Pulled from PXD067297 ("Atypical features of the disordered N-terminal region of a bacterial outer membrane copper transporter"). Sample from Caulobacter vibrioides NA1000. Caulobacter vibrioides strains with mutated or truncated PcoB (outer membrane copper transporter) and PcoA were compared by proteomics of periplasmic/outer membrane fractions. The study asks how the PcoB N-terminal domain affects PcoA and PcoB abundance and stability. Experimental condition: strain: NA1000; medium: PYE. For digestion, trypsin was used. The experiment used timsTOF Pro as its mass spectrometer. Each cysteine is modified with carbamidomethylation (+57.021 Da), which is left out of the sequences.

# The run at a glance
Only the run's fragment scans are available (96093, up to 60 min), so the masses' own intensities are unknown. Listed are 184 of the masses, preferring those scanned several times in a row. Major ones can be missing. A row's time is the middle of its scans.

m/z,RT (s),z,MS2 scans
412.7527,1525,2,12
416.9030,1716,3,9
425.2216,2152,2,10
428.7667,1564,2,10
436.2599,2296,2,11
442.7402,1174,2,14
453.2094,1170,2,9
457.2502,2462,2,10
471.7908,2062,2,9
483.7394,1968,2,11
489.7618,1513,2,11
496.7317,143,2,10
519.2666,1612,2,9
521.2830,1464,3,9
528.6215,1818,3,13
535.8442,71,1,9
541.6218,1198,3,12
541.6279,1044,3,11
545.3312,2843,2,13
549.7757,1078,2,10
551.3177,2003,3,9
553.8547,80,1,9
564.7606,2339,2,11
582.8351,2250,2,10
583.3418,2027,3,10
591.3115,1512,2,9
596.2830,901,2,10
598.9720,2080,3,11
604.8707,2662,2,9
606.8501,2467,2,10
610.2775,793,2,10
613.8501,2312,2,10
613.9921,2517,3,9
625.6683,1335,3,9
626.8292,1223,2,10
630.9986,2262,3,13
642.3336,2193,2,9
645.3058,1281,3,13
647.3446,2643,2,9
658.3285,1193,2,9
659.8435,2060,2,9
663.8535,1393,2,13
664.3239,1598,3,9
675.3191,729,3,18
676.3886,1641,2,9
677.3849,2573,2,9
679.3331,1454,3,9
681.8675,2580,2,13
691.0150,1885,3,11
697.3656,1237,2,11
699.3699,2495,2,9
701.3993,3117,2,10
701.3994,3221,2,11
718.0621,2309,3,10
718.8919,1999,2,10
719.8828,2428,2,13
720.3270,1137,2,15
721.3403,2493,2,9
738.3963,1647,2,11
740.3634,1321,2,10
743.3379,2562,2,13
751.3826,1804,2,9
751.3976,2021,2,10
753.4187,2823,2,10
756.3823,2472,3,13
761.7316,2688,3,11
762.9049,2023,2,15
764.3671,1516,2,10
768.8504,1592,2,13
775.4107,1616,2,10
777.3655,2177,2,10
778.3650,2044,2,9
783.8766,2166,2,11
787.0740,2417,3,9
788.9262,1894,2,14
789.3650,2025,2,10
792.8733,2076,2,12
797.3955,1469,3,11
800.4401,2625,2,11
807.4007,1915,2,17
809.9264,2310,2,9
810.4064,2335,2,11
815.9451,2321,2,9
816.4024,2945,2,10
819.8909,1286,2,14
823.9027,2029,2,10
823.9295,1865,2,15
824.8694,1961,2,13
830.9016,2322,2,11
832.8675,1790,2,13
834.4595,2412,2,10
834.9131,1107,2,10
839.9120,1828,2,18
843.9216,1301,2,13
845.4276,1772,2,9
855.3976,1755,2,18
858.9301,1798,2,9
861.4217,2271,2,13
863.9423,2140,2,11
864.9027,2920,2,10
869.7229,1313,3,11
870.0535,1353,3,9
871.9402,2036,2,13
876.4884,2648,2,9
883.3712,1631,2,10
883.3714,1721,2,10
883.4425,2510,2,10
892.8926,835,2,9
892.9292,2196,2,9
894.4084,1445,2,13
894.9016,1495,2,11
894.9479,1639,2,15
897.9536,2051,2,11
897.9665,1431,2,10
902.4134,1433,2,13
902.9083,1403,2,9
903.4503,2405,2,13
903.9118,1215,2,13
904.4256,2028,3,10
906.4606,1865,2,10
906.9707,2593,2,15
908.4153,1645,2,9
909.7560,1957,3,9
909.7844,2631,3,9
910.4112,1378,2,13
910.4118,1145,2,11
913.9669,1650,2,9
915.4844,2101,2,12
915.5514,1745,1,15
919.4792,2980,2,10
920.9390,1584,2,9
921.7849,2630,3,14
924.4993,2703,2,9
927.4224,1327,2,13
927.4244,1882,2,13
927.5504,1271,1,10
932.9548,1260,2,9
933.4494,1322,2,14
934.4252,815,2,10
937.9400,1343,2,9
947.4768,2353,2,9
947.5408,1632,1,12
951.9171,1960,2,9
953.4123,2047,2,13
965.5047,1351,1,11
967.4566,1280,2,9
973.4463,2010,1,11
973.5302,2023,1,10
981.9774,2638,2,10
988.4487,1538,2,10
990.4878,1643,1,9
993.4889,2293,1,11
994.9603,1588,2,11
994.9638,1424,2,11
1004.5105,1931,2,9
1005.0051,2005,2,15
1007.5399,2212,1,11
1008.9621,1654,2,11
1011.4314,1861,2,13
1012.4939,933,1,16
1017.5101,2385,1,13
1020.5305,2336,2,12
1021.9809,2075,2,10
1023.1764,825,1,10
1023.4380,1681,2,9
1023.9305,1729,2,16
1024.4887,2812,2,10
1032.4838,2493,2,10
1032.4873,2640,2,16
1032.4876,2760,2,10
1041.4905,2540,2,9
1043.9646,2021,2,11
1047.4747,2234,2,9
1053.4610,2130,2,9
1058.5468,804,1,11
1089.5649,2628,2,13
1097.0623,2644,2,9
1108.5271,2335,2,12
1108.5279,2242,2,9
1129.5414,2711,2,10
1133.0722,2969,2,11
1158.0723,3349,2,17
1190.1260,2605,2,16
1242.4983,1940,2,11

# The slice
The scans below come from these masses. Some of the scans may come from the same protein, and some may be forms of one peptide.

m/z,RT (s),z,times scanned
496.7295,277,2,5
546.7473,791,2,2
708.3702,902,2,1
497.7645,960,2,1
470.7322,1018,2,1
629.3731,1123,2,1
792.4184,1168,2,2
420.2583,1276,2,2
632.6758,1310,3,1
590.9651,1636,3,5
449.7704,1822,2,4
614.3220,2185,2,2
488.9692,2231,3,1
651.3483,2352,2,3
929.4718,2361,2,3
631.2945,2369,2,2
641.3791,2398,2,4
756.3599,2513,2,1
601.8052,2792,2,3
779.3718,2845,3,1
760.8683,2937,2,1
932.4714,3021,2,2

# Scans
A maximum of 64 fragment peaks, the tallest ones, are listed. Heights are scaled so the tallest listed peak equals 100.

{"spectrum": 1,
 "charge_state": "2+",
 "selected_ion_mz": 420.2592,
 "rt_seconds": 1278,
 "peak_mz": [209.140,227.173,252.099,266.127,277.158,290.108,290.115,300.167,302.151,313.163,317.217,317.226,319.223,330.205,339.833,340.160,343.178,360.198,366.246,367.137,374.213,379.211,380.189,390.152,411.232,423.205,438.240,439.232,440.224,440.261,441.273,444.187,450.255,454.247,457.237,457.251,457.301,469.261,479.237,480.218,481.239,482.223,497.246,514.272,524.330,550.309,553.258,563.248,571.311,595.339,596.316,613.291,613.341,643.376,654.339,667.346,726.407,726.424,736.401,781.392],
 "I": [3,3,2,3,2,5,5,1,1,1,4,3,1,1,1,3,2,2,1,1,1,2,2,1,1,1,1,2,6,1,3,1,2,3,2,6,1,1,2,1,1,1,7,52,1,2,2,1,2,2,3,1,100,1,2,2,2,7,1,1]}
Potential peptides:
1) LIVGPNAR 99%
Source protein: Bactofilin B BacB (bacB, A0A0H3CDZ6)
Fragment assignments:
y3 360.198
y4 457.251
y5 514.272
y6 613.341
y7 726.424
b2 227.173
y4-NH3 440.224
y5-NH3 497.246
y6-NH3 596.316
int GPNA 340.160

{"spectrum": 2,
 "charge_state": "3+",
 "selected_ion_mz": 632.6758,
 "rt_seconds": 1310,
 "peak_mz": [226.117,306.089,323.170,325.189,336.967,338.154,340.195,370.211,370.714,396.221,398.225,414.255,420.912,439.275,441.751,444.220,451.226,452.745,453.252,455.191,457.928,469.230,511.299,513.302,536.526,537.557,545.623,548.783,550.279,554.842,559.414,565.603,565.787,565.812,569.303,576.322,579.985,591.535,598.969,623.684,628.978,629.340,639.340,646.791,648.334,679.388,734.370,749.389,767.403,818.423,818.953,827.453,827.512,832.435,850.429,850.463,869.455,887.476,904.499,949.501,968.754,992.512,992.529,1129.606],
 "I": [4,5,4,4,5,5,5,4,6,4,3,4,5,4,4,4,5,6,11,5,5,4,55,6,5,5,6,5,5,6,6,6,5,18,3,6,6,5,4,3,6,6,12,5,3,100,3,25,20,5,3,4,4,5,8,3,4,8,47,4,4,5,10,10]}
Potential peptides:
1) AATPQVAQPQPQPAPAPAR 90%
Source protein: Bactofilin B BacB (bacB, A0A0H3CDZ6)
Fragment assignments:
y5 511.299
y7 679.388
y7^2 340.195
y9 904.499
y9^2 452.745
y11 1129.606
y12^2 629.340
b7 639.340
b8 767.403
b10 992.512
y9-NH3 887.476
y16-NH3^2 818.423
b3-H2O 226.117
b4-H2O 323.170
b5-H2O 451.226
b8-H2O 749.389
int PQV 325.189
int PQVA 396.221

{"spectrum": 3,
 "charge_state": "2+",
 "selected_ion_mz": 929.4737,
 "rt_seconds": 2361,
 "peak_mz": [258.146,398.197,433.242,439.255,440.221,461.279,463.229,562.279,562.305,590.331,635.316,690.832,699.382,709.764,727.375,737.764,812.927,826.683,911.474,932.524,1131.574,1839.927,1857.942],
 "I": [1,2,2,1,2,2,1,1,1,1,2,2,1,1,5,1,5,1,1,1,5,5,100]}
Potential peptides:
1) AYLLEHPEVLMEASQK 90%
Source protein: Outer membrane protein (CCNA_01956, A0A0H3C8M2)
Fragment assignments:
y4 433.242
y5 562.279
y10 1131.574
b4 461.279
b6 727.375
y2-NH3 258.146
y12-NH3^2 690.832
a6 699.382
precursor 1857.942

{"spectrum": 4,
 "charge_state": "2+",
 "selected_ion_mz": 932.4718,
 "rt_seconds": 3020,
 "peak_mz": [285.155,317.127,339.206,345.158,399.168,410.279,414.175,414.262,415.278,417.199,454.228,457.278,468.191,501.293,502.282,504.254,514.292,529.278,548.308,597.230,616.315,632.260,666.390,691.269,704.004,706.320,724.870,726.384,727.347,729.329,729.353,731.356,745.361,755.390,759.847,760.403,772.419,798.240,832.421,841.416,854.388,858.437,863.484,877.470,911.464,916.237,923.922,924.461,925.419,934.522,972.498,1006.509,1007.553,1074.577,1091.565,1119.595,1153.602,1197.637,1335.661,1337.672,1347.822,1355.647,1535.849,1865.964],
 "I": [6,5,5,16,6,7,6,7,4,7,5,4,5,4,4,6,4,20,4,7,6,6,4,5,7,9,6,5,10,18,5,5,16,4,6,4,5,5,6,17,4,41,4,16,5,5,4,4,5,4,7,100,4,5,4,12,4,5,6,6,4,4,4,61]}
Potential peptides:
1) MNVALSELPSFTCLPGK 90%
Source protein: Pyridine nucleotide-disulfide oxidoreductase domain-containing protein 2 (CCNA_03221, A0A0H3CEC1)
Fragment assignments:
y9 1006.509
y10 1119.595
y12 1335.661
y13^2 724.870
y14^2 760.403
b3 345.158
b5 529.278
b6 616.315
b7 745.361
b8 858.437
b4-NH3 399.168
b7-H2O 727.347
b8-NH3 841.416
int NVA 285.155
int PSFTCL 706.320

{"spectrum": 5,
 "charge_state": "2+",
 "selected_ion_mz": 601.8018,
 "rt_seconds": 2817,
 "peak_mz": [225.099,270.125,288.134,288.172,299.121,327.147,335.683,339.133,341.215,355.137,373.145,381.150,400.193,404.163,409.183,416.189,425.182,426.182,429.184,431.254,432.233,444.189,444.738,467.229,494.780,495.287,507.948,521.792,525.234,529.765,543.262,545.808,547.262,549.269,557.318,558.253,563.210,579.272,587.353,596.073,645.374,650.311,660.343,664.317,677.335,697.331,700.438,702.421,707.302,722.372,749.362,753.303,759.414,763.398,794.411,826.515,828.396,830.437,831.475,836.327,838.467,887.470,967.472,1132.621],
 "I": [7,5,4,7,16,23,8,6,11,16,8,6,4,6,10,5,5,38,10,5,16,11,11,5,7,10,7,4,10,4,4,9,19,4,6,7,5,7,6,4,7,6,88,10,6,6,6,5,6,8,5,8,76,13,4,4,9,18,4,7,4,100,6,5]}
Potential peptides:
1) EWGAVLDWAR 99%
Source protein: ATP12 family chaperone protein (CCNA_02056, A0A0H3C829)
Fragment assignments:
y3 432.233
y4 547.262
y5 660.343
y6 759.414
y7 830.437
y8 887.470
b3 373.145
b4 444.189
b5 543.262
b3-H2O 355.137
b4-H2O 426.182
a2 288.134
a4 416.189
int GAVL 341.215

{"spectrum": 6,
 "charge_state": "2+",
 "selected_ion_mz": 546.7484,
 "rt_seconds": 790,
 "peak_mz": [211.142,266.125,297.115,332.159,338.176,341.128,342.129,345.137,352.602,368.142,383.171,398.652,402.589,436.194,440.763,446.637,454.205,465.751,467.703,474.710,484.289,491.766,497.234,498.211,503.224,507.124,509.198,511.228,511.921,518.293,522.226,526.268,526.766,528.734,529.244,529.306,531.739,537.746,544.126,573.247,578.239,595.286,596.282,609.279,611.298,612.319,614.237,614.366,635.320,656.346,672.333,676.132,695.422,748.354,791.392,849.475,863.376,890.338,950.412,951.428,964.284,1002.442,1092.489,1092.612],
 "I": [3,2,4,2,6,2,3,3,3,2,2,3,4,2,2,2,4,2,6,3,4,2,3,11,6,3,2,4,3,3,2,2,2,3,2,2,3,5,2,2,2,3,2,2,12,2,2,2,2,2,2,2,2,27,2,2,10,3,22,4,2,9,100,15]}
Potential peptides:
1) AASDHLCYR 99%
Source protein: ATP12 family chaperone protein (CCNA_02056, A0A0H3C829)
Fragment assignments:
y2 338.176
y3 498.211
y4 611.298
y5 748.354
y6 863.376
y7 950.412
y8^2 511.228
b4 345.137
b6 595.286
precursor-H2O^2 537.746
precursor 1092.489

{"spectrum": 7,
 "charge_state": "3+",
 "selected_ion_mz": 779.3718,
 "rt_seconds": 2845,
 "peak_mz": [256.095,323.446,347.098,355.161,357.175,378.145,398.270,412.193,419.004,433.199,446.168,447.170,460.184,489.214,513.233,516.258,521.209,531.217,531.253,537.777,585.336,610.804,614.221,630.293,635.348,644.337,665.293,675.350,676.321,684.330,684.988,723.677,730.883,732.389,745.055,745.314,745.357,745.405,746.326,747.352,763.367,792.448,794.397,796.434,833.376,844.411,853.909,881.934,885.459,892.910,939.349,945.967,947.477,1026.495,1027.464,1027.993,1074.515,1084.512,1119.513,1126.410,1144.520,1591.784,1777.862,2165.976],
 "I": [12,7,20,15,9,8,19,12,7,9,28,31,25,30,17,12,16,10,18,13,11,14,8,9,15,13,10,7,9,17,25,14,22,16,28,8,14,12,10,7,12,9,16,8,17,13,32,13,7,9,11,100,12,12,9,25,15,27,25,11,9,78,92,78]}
Potential peptides:
1) VADCLADMAAVFGADRPAAVCR 90%
Source protein: Ribosomal RNA small subunit methyltransferase I (rsmI, A0A0H3C5A7)
Fragment assignments:
y14^2 730.883
y15 1591.784
y16^2 853.909
y17 1777.862
y18^2 945.967
y19^3 684.330
y20 2165.976
b4 446.168
b6 630.293
b7 745.314
int ADCL 460.184

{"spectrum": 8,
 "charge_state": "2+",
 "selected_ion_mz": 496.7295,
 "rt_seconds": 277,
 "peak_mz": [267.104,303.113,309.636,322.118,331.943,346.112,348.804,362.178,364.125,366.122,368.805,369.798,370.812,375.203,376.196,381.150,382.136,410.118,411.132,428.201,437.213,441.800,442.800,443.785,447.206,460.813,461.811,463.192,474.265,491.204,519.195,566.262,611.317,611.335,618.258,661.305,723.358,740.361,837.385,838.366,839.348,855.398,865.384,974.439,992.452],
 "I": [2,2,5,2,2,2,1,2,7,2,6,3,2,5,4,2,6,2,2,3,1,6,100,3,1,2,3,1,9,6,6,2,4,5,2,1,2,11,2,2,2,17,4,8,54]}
Potential peptides:
1) HDEHVAER 99%
Source protein: Ribosomal RNA small subunit methyltransferase I (rsmI, A0A0H3C5A7)
Fragment assignments:
y3 375.203
y4 474.265
y5 611.317
y6 740.361
y7 855.398
y7^2 428.201
b3 382.136
b4 519.195
b5 618.258
b5^2 309.636
y6-NH3^2 362.178
y7-H2O 837.385
y7-NH3 838.366
b3-H2O 364.125
precursor 992.452
int EHVA 437.213

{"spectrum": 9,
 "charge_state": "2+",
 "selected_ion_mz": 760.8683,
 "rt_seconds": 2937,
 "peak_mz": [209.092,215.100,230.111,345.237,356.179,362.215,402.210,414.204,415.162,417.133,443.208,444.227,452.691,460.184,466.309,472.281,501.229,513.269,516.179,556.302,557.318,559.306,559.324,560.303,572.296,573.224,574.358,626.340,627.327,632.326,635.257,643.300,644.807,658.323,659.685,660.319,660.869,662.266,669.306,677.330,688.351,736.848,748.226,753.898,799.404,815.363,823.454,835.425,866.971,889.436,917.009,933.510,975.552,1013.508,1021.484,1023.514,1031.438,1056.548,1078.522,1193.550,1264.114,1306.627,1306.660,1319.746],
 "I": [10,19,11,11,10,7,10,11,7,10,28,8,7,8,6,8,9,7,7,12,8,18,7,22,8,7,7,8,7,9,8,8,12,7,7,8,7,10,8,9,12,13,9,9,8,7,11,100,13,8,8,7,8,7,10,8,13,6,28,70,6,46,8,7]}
Potential peptides:
1) DVLDGWFESEPVK 99%
Source protein: Pyridine nucleotide-disulfide oxidoreductase domain-containing protein 2 (CCNA_03221, A0A0H3CEC1)
Fragment assignments:
y4 472.281
y5 559.306
y6 688.351
y7 835.425
y8 1021.484
y9 1078.522
y10 1193.550
y11 1306.627
b2 215.100
b4 443.208
y11-H2O^2 644.807
b7-H2O 815.363
b9-H2O 1031.438

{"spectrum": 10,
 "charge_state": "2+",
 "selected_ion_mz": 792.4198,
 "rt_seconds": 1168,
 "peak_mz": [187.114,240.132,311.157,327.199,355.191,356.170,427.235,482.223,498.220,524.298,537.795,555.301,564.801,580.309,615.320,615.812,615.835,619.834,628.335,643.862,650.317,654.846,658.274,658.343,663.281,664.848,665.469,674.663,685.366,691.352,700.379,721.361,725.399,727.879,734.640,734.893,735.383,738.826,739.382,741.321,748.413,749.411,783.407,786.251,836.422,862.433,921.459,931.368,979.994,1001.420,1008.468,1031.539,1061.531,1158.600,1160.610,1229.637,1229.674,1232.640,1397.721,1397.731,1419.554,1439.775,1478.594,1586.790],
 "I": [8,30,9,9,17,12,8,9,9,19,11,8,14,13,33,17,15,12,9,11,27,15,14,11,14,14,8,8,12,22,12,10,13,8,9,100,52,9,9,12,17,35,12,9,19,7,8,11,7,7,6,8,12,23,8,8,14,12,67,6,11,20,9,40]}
Potential peptides:
1) RPAPTPQPGQQAPAAP 80%
Source protein: Bactofilin B BacB (bacB, A0A0H3CDZ6), if the peptide is right
Fragment assignments:
y4 355.191
y8 739.382
y9 836.422
y11 1061.531
b7 748.413
b11 1158.600
b12 1229.637
b12^2 615.320
b14 1397.731
b15^2 734.893
y3-H2O 240.132
b13-H2O^2 654.846
precursor-H2O^2 783.407

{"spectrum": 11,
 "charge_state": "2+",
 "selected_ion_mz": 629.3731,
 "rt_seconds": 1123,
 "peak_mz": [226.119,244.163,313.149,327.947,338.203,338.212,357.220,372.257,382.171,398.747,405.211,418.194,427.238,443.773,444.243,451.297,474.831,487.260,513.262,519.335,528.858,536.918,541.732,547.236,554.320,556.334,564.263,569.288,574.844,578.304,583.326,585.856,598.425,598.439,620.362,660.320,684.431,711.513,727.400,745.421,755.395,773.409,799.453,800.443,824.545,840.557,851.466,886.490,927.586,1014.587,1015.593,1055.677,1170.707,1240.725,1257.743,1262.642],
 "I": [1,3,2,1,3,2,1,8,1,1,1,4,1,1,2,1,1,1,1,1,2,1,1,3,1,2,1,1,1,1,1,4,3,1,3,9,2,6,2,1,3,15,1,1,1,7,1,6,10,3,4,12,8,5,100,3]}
Potential peptides:
1) SDKSELLLKPK 99%
Source protein: ATP12 family chaperone protein (CCNA_02056, A0A0H3C829)
Fragment assignments:
y2 244.163
y3 372.257
y5 598.425
y6 711.513
y7 840.557
y8 927.586
y9 1055.677
y10 1170.707
y10^2 585.856
b4 418.194
b5 547.236
b6 660.320
b7 773.409
b8 886.490
b9 1014.587
y9-H2O^2 519.335
b3-H2O 313.149
b7-H2O 755.395
precursor-H2O^2 620.362
precursor 1257.743

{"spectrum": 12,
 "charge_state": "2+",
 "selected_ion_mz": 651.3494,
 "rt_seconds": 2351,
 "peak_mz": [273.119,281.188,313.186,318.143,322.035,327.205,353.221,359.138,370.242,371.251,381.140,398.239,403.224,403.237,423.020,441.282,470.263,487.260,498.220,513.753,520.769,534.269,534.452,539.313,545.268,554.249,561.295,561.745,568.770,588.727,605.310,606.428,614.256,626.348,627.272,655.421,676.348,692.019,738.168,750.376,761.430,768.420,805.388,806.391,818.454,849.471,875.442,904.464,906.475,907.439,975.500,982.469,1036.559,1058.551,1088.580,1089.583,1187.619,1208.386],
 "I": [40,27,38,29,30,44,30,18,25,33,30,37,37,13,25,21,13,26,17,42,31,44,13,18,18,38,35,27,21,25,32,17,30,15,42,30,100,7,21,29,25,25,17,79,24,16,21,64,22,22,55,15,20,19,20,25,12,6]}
Potential peptides:
1) AAALAVEAAMIDR 99%
Source protein: ATP12 family chaperone protein (CCNA_02056, A0A0H3C829)
Fragment assignments:
y3 403.224
y4 534.269
y5 605.310
y6 676.348
y7 805.388
y8 904.464
y9 975.500
y10 1088.580
b4 327.205
b5 398.239
b7 626.348
b9 768.420
y2-NH3 273.119
y10 M+1 1089.583

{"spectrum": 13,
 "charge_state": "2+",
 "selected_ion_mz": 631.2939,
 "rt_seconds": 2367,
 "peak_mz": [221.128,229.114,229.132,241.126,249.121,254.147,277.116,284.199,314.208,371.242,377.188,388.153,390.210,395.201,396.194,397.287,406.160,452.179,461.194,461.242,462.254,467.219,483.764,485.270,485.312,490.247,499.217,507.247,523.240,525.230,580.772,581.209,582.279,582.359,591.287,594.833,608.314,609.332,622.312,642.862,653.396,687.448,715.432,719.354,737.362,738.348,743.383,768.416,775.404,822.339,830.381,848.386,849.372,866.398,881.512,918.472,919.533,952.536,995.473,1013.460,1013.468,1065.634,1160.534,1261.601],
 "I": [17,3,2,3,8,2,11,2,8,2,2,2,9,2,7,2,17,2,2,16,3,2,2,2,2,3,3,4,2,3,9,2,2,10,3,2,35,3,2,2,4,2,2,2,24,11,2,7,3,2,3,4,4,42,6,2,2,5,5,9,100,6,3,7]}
Potential peptides:
1) TFFEEFANTR 99%
Source protein: Ribosomal RNA small subunit methyltransferase I (rsmI, A0A0H3C5A7)
Fragment assignments:
y3 390.210
y4 461.242
y5 608.314
y6 737.362
y7 866.398
y8 1013.468
y8^2 507.247
y9 1160.534
y9^2 580.772
b2 249.121
b3 396.194
b4 525.230
y5-NH3 591.287
y6-H2O 719.354
y7-H2O 848.386
y7-NH3 849.372
y8-H2O 995.473
a2 221.128
int FE 277.116
int FEE-H2O 388.153
int FEE 406.160

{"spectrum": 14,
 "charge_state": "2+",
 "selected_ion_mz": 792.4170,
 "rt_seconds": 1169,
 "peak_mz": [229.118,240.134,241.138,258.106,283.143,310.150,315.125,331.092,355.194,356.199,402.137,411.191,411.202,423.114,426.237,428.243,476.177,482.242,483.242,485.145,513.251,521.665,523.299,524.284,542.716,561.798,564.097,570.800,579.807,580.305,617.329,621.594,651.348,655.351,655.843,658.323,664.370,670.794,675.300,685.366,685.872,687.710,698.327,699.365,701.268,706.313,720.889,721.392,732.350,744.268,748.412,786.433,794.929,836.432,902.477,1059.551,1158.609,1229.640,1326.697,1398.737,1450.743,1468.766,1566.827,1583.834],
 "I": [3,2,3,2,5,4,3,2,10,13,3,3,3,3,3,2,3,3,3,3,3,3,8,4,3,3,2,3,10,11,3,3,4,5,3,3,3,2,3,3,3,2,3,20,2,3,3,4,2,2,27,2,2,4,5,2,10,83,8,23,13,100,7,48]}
Potential peptides:
1) RPAPTPQPGQQAPAAP 99%
Source protein: Bactofilin B BacB (bacB, A0A0H3CDZ6)
Fragment assignments:
y4 355.194
y5 426.237
y9 836.432
b5 523.299
b7 748.412
b9 902.477
b11 1158.609
b11^2 579.807
b12 1229.640
b13 1326.697
b14^2 699.365
b15 1468.766
y3-H2O 240.134
b11-H2O^2 570.800
b15-H2O 1450.743
precursor 1583.834
int QPG 283.143
int QPGQ 411.202
b11^2 M+1 580.305

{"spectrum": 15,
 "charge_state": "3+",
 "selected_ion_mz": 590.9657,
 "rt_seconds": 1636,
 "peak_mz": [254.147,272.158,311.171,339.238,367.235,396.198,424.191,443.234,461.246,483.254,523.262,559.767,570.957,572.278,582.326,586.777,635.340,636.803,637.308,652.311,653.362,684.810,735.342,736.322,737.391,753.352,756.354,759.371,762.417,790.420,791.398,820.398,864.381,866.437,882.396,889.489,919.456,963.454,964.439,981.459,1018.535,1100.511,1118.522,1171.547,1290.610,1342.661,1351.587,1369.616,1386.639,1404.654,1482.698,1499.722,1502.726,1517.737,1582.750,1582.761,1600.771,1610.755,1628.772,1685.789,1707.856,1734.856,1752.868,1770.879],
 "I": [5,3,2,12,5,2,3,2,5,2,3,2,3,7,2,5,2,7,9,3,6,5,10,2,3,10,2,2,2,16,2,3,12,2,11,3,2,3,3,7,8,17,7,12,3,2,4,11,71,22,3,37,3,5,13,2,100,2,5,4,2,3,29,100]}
Potential peptides: unidentified

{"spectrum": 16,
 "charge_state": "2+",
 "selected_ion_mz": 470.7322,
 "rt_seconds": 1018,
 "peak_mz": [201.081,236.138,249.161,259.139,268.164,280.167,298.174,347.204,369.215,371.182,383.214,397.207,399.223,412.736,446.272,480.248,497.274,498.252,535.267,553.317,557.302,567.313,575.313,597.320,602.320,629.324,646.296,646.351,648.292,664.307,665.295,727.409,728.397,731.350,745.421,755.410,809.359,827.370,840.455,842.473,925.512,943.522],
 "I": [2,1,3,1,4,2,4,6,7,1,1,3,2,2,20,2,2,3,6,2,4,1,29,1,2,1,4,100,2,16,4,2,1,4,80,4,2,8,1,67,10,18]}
Potential peptides:
1) LYETCVR 90%
Source protein: Ribosomal RNA small subunit methyltransferase I (rsmI, A0A0H3C5A7)
Fragment assignments:
y4 535.267
y5 664.307
y6 827.370
y5-H2O 646.296
y6-H2O 809.359
b2-H2O 259.139
a2 249.161

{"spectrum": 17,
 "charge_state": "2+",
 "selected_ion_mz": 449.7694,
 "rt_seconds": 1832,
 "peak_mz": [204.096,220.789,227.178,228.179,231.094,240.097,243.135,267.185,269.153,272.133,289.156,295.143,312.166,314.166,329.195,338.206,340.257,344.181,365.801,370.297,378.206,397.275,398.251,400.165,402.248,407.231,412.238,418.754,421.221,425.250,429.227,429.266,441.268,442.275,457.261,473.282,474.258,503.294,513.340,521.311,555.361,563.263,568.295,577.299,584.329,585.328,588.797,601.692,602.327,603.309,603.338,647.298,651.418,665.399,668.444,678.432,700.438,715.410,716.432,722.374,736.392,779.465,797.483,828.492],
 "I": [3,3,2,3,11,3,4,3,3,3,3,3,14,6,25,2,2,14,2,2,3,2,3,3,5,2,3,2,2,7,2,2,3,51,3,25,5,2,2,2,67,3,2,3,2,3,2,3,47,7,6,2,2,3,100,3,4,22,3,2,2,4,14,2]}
Potential peptides:
1) TELIIGPR 99%
Source protein: Acyl-[acyl-carrier-protein]--UDP-N-acetylglucosamine O-acyltransferase (lpxA, B8GWR1)
Fragment assignments:
y3 329.195
y4 442.275
y5 555.361
y6 668.444
y7 797.483
b2 231.094
b3 344.181
b4 457.261
y3-NH3 312.166
y4-NH3 425.250
y6-NH3 651.418
y7-H2O 779.465
a4 429.266
int EL 243.135
int LII 340.257
Probable co-eluting peptide: ALIEALNR [z=2] - y3 402.248, y4 473.282, y5 602.327, y6 715.410, y7 828.492

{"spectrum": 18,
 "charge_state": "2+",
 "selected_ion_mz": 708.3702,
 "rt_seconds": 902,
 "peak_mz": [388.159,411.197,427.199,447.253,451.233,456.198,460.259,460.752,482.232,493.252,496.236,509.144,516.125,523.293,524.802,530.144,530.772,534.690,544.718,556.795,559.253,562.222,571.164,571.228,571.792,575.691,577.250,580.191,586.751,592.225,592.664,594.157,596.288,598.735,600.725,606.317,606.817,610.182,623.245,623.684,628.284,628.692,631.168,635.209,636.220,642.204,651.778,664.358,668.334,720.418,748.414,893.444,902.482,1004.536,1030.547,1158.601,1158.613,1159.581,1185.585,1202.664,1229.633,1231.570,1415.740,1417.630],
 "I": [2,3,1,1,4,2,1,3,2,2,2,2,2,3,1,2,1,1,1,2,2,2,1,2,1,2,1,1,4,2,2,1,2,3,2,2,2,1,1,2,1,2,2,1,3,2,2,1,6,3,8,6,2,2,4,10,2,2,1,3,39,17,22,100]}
Compared with scan 14, the neutral mass is about 168.09 Da lighter. Shared peaks include scan 14's b5, b7, b9, b11 and b12. Shifted by that mass: that scan's y9 to 668.334 (y7 here).
Potential peptides:
1) RPAPTPQPGQQAPA 70%
Source protein: Bactofilin B BacB (bacB, A0A0H3CDZ6), if the peptide is right
Fragment assignments:
y7 668.334
y9 893.444
b5 523.293
b7 748.414
b9 902.482
b10 1030.547
b11 1158.601
b12 1229.633
b12-H2O^2 606.317
b12-NH3^2 606.817
a7 720.418
precursor 1415.740
int QPGQ 411.197
int PGQQA 482.232

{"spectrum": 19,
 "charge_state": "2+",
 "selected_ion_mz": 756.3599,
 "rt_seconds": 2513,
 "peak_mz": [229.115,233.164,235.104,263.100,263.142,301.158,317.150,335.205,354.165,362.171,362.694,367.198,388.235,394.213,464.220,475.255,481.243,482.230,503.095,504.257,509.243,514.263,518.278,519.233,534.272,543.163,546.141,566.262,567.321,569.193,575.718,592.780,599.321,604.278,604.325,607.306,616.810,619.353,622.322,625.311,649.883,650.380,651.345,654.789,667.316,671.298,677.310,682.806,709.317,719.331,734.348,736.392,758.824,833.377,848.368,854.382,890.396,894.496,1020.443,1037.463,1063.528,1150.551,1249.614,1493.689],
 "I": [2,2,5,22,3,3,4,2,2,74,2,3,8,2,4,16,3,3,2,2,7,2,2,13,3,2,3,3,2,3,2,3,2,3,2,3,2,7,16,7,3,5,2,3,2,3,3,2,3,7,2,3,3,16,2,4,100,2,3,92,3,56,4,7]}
Potential peptides:
1) DFVIFGNDSEAAAR 99%
Source protein: Outer membrane protein (CCNA_01956, A0A0H3C8M2)
Fragment assignments:
y4 388.235
y7 719.331
y8 833.377
y9 890.396
y10 1037.463
y10^2 519.233
y11 1150.551
y12 1249.614
y12^2 625.311
b2 263.100
b3 362.171
b4 475.255
b5 622.322
y10-NH3 1020.443
a2 235.104

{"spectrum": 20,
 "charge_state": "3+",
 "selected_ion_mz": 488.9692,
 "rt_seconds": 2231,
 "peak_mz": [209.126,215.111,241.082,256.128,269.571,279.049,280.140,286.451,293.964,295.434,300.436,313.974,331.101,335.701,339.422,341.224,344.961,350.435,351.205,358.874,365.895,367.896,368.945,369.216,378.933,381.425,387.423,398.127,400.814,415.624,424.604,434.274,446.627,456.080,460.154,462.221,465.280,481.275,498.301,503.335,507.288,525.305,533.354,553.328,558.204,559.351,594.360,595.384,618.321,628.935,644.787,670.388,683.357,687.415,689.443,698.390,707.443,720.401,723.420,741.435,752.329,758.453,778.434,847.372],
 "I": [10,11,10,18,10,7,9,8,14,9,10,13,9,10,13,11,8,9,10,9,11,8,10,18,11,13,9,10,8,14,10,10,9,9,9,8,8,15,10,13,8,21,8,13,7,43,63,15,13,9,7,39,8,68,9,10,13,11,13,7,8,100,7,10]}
Potential peptides:
1) PKPASLIAQGLTIR 90%
Source protein: Bactofilin B BacB (bacB, A0A0H3CDZ6)
Fragment assignments:
y5 559.351
y6 687.415
y7 758.453
b5 481.275
b6 594.360
b7 707.443
y6-NH3 670.388
y6-NH3^2 335.701
b2-NH3 209.126
int PAS 256.128

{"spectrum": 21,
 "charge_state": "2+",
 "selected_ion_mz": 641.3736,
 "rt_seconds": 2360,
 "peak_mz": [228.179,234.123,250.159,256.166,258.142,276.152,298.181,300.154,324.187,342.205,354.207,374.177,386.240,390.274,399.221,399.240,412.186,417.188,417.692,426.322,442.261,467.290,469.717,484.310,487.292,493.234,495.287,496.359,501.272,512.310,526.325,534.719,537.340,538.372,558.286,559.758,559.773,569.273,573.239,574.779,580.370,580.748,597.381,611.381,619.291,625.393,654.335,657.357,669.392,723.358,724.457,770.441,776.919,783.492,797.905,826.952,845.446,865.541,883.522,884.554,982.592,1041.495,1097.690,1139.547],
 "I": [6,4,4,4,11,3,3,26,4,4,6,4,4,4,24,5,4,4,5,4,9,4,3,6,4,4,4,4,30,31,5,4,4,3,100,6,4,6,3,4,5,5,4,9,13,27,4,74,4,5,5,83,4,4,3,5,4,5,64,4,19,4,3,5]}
Potential peptides:
1) GEIVILVGPGAEK 99%
Source protein: Ribosomal RNA small subunit methyltransferase I (rsmI, A0A0H3C5A7)
Fragment assignments:
y2 276.152
y5 501.272
y6 558.286
y7 657.357
y8 770.441
y9 883.522
y9^2 442.261
y10 982.592
b3 300.154
b4 399.221
b5 512.310
b6 625.393
b7 724.457
y2-H2O 258.142
a5 484.310

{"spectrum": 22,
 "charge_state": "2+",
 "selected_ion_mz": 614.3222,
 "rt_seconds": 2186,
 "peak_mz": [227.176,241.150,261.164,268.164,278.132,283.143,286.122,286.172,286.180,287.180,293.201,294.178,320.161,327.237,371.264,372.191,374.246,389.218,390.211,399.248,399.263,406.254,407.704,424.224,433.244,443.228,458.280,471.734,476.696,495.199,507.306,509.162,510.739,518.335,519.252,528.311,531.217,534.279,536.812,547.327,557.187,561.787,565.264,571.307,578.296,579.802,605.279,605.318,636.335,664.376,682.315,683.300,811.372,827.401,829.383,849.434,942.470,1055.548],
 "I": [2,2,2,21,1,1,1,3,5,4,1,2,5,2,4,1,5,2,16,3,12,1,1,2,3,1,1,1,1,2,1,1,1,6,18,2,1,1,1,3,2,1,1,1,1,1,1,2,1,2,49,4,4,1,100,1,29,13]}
Potential peptides:
1) ATLIFYEGASR 99%
Source protein: Ribosomal RNA small subunit methyltransferase I (rsmI, A0A0H3C5A7)
Fragment assignments:
y4 390.211
y5 519.252
y6 682.315
y7 829.383
y8 942.470
y8^2 471.734
y9 1055.548
b3 286.180
b4 399.263
y7-H2O 811.372
b3-H2O 268.164
b5-H2O 528.311
a4 371.264
precursor-H2O^2 605.318
int LI 227.176
int LIF 374.246
int IFY 424.224

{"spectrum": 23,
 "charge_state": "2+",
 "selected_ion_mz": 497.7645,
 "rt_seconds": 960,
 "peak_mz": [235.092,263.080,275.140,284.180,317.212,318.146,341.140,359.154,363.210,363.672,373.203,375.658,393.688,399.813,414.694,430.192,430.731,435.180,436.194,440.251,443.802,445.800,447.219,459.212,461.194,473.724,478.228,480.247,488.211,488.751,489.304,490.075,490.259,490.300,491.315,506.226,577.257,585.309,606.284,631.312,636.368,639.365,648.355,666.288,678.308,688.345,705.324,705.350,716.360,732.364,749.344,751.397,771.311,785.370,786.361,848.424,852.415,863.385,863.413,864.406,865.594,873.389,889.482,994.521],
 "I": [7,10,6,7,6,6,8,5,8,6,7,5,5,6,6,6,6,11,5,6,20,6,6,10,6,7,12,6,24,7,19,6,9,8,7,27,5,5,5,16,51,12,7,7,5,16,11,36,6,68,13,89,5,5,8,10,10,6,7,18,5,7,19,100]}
Potential peptides:
1) DKDFATAVK 99%
Source protein: Pyridine nucleotide-disulfide oxidoreductase domain-containing protein 2 (CCNA_03221, A0A0H3CEC1)
Fragment assignments:
y5 489.304
y6 636.368
y7 751.397
y8^2 440.251
b3 359.154
b4 506.226
b5 577.257
b6 678.308
b7 749.344
b8 848.424
b3-H2O 341.140
b4-H2O 488.211
a4 478.228
precursor-H2O^2 488.751
precursor 994.521

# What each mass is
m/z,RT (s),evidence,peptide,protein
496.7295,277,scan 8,HDEHVAER,rsmI
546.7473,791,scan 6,AASDHLCYR,ATP12 family chaperone protein (A0A0H3C829)
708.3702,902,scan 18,RPAPTPQPGQQAPA (uncertain),"bacB, if the peptide is right"
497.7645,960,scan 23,DKDFATAVK,Pyridine nucleotide-disulfide oxidoreductase domain-containing protein 2 (A0A0H3CEC1)
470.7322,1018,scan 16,LYETCVR,rsmI
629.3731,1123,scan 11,SDKSELLLKPK,ATP12 family chaperone protein (A0A0H3C829)
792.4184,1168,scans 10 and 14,RPAPTPQPGQQAPAAP,bacB
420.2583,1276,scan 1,LIVGPNAR,bacB
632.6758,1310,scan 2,AATPQVAQPQPQPAPAPAR,bacB
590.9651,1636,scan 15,unknown,-
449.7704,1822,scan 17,TELIIGPR,lpxA
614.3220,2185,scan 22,ATLIFYEGASR,rsmI
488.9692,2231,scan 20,PKPASLIAQGLTIR,bacB
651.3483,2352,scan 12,AAALAVEAAMIDR,ATP12 family chaperone protein (A0A0H3C829)
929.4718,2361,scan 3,AYLLEHPEVLMEASQK,Outer membrane protein (A0A0H3C8M2)
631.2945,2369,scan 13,TFFEEFANTR,rsmI
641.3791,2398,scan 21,GEIVILVGPGAEK,rsmI
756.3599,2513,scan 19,DFVIFGNDSEAAAR,Outer membrane protein (A0A0H3C8M2)
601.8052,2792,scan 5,EWGAVLDWAR,ATP12 family chaperone protein (A0A0H3C829)
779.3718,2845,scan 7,VADCLADMAAVFGADRPAAVCR,rsmI
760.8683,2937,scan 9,DVLDGWFESEPVK,Pyridine nucleotide-disulfide oxidoreductase domain-containing protein 2 (A0A0H3CEC1)
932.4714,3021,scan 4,MNVALSELPSFTCLPGK,Pyridine nucleotide-disulfide oxidoreductase domain-containing protein 2 (A0A0H3CEC1)

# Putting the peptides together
- Scans 1, 2, 14 and 20: 4 peptides of Bactofilin B BacB (bacB, A0A0H3CDZ6). These scans cover residues 22-54, 78-85 and 144-159 of its 180 residues. Scans 10 and 18 may belong here too.
- Scans 3 and 19: 2 peptides of Outer membrane protein (CCNA_01956, A0A0H3C8M2). These scans cover residues 39-54 and 129-142 of its 246 residues.
- Scans 4, 9 and 23: 3 peptides of Pyridine nucleotide-disulfide oxidoreductase domain-containing protein 2 (CCNA_03221, A0A0H3CEC1). These scans cover residues 187-199, 334-350 and 529-537 of its 543 residues.
- Scans 5, 6, 11 and 12: 4 peptides of ATP12 family chaperone protein (CCNA_02056, A0A0H3C829). These scans cover residues 2-12, 99-107, 121-130 and 222-234 of its 241 residues.
- Scans 7, 8, 13, 16, 21 and 22: 6 peptides of Ribosomal RNA small subunit methyltransferase I (rsmI, A0A0H3C5A7). These scans cover residues 70-77, 159-201, 206-212 and 229-241 of its 290 residues.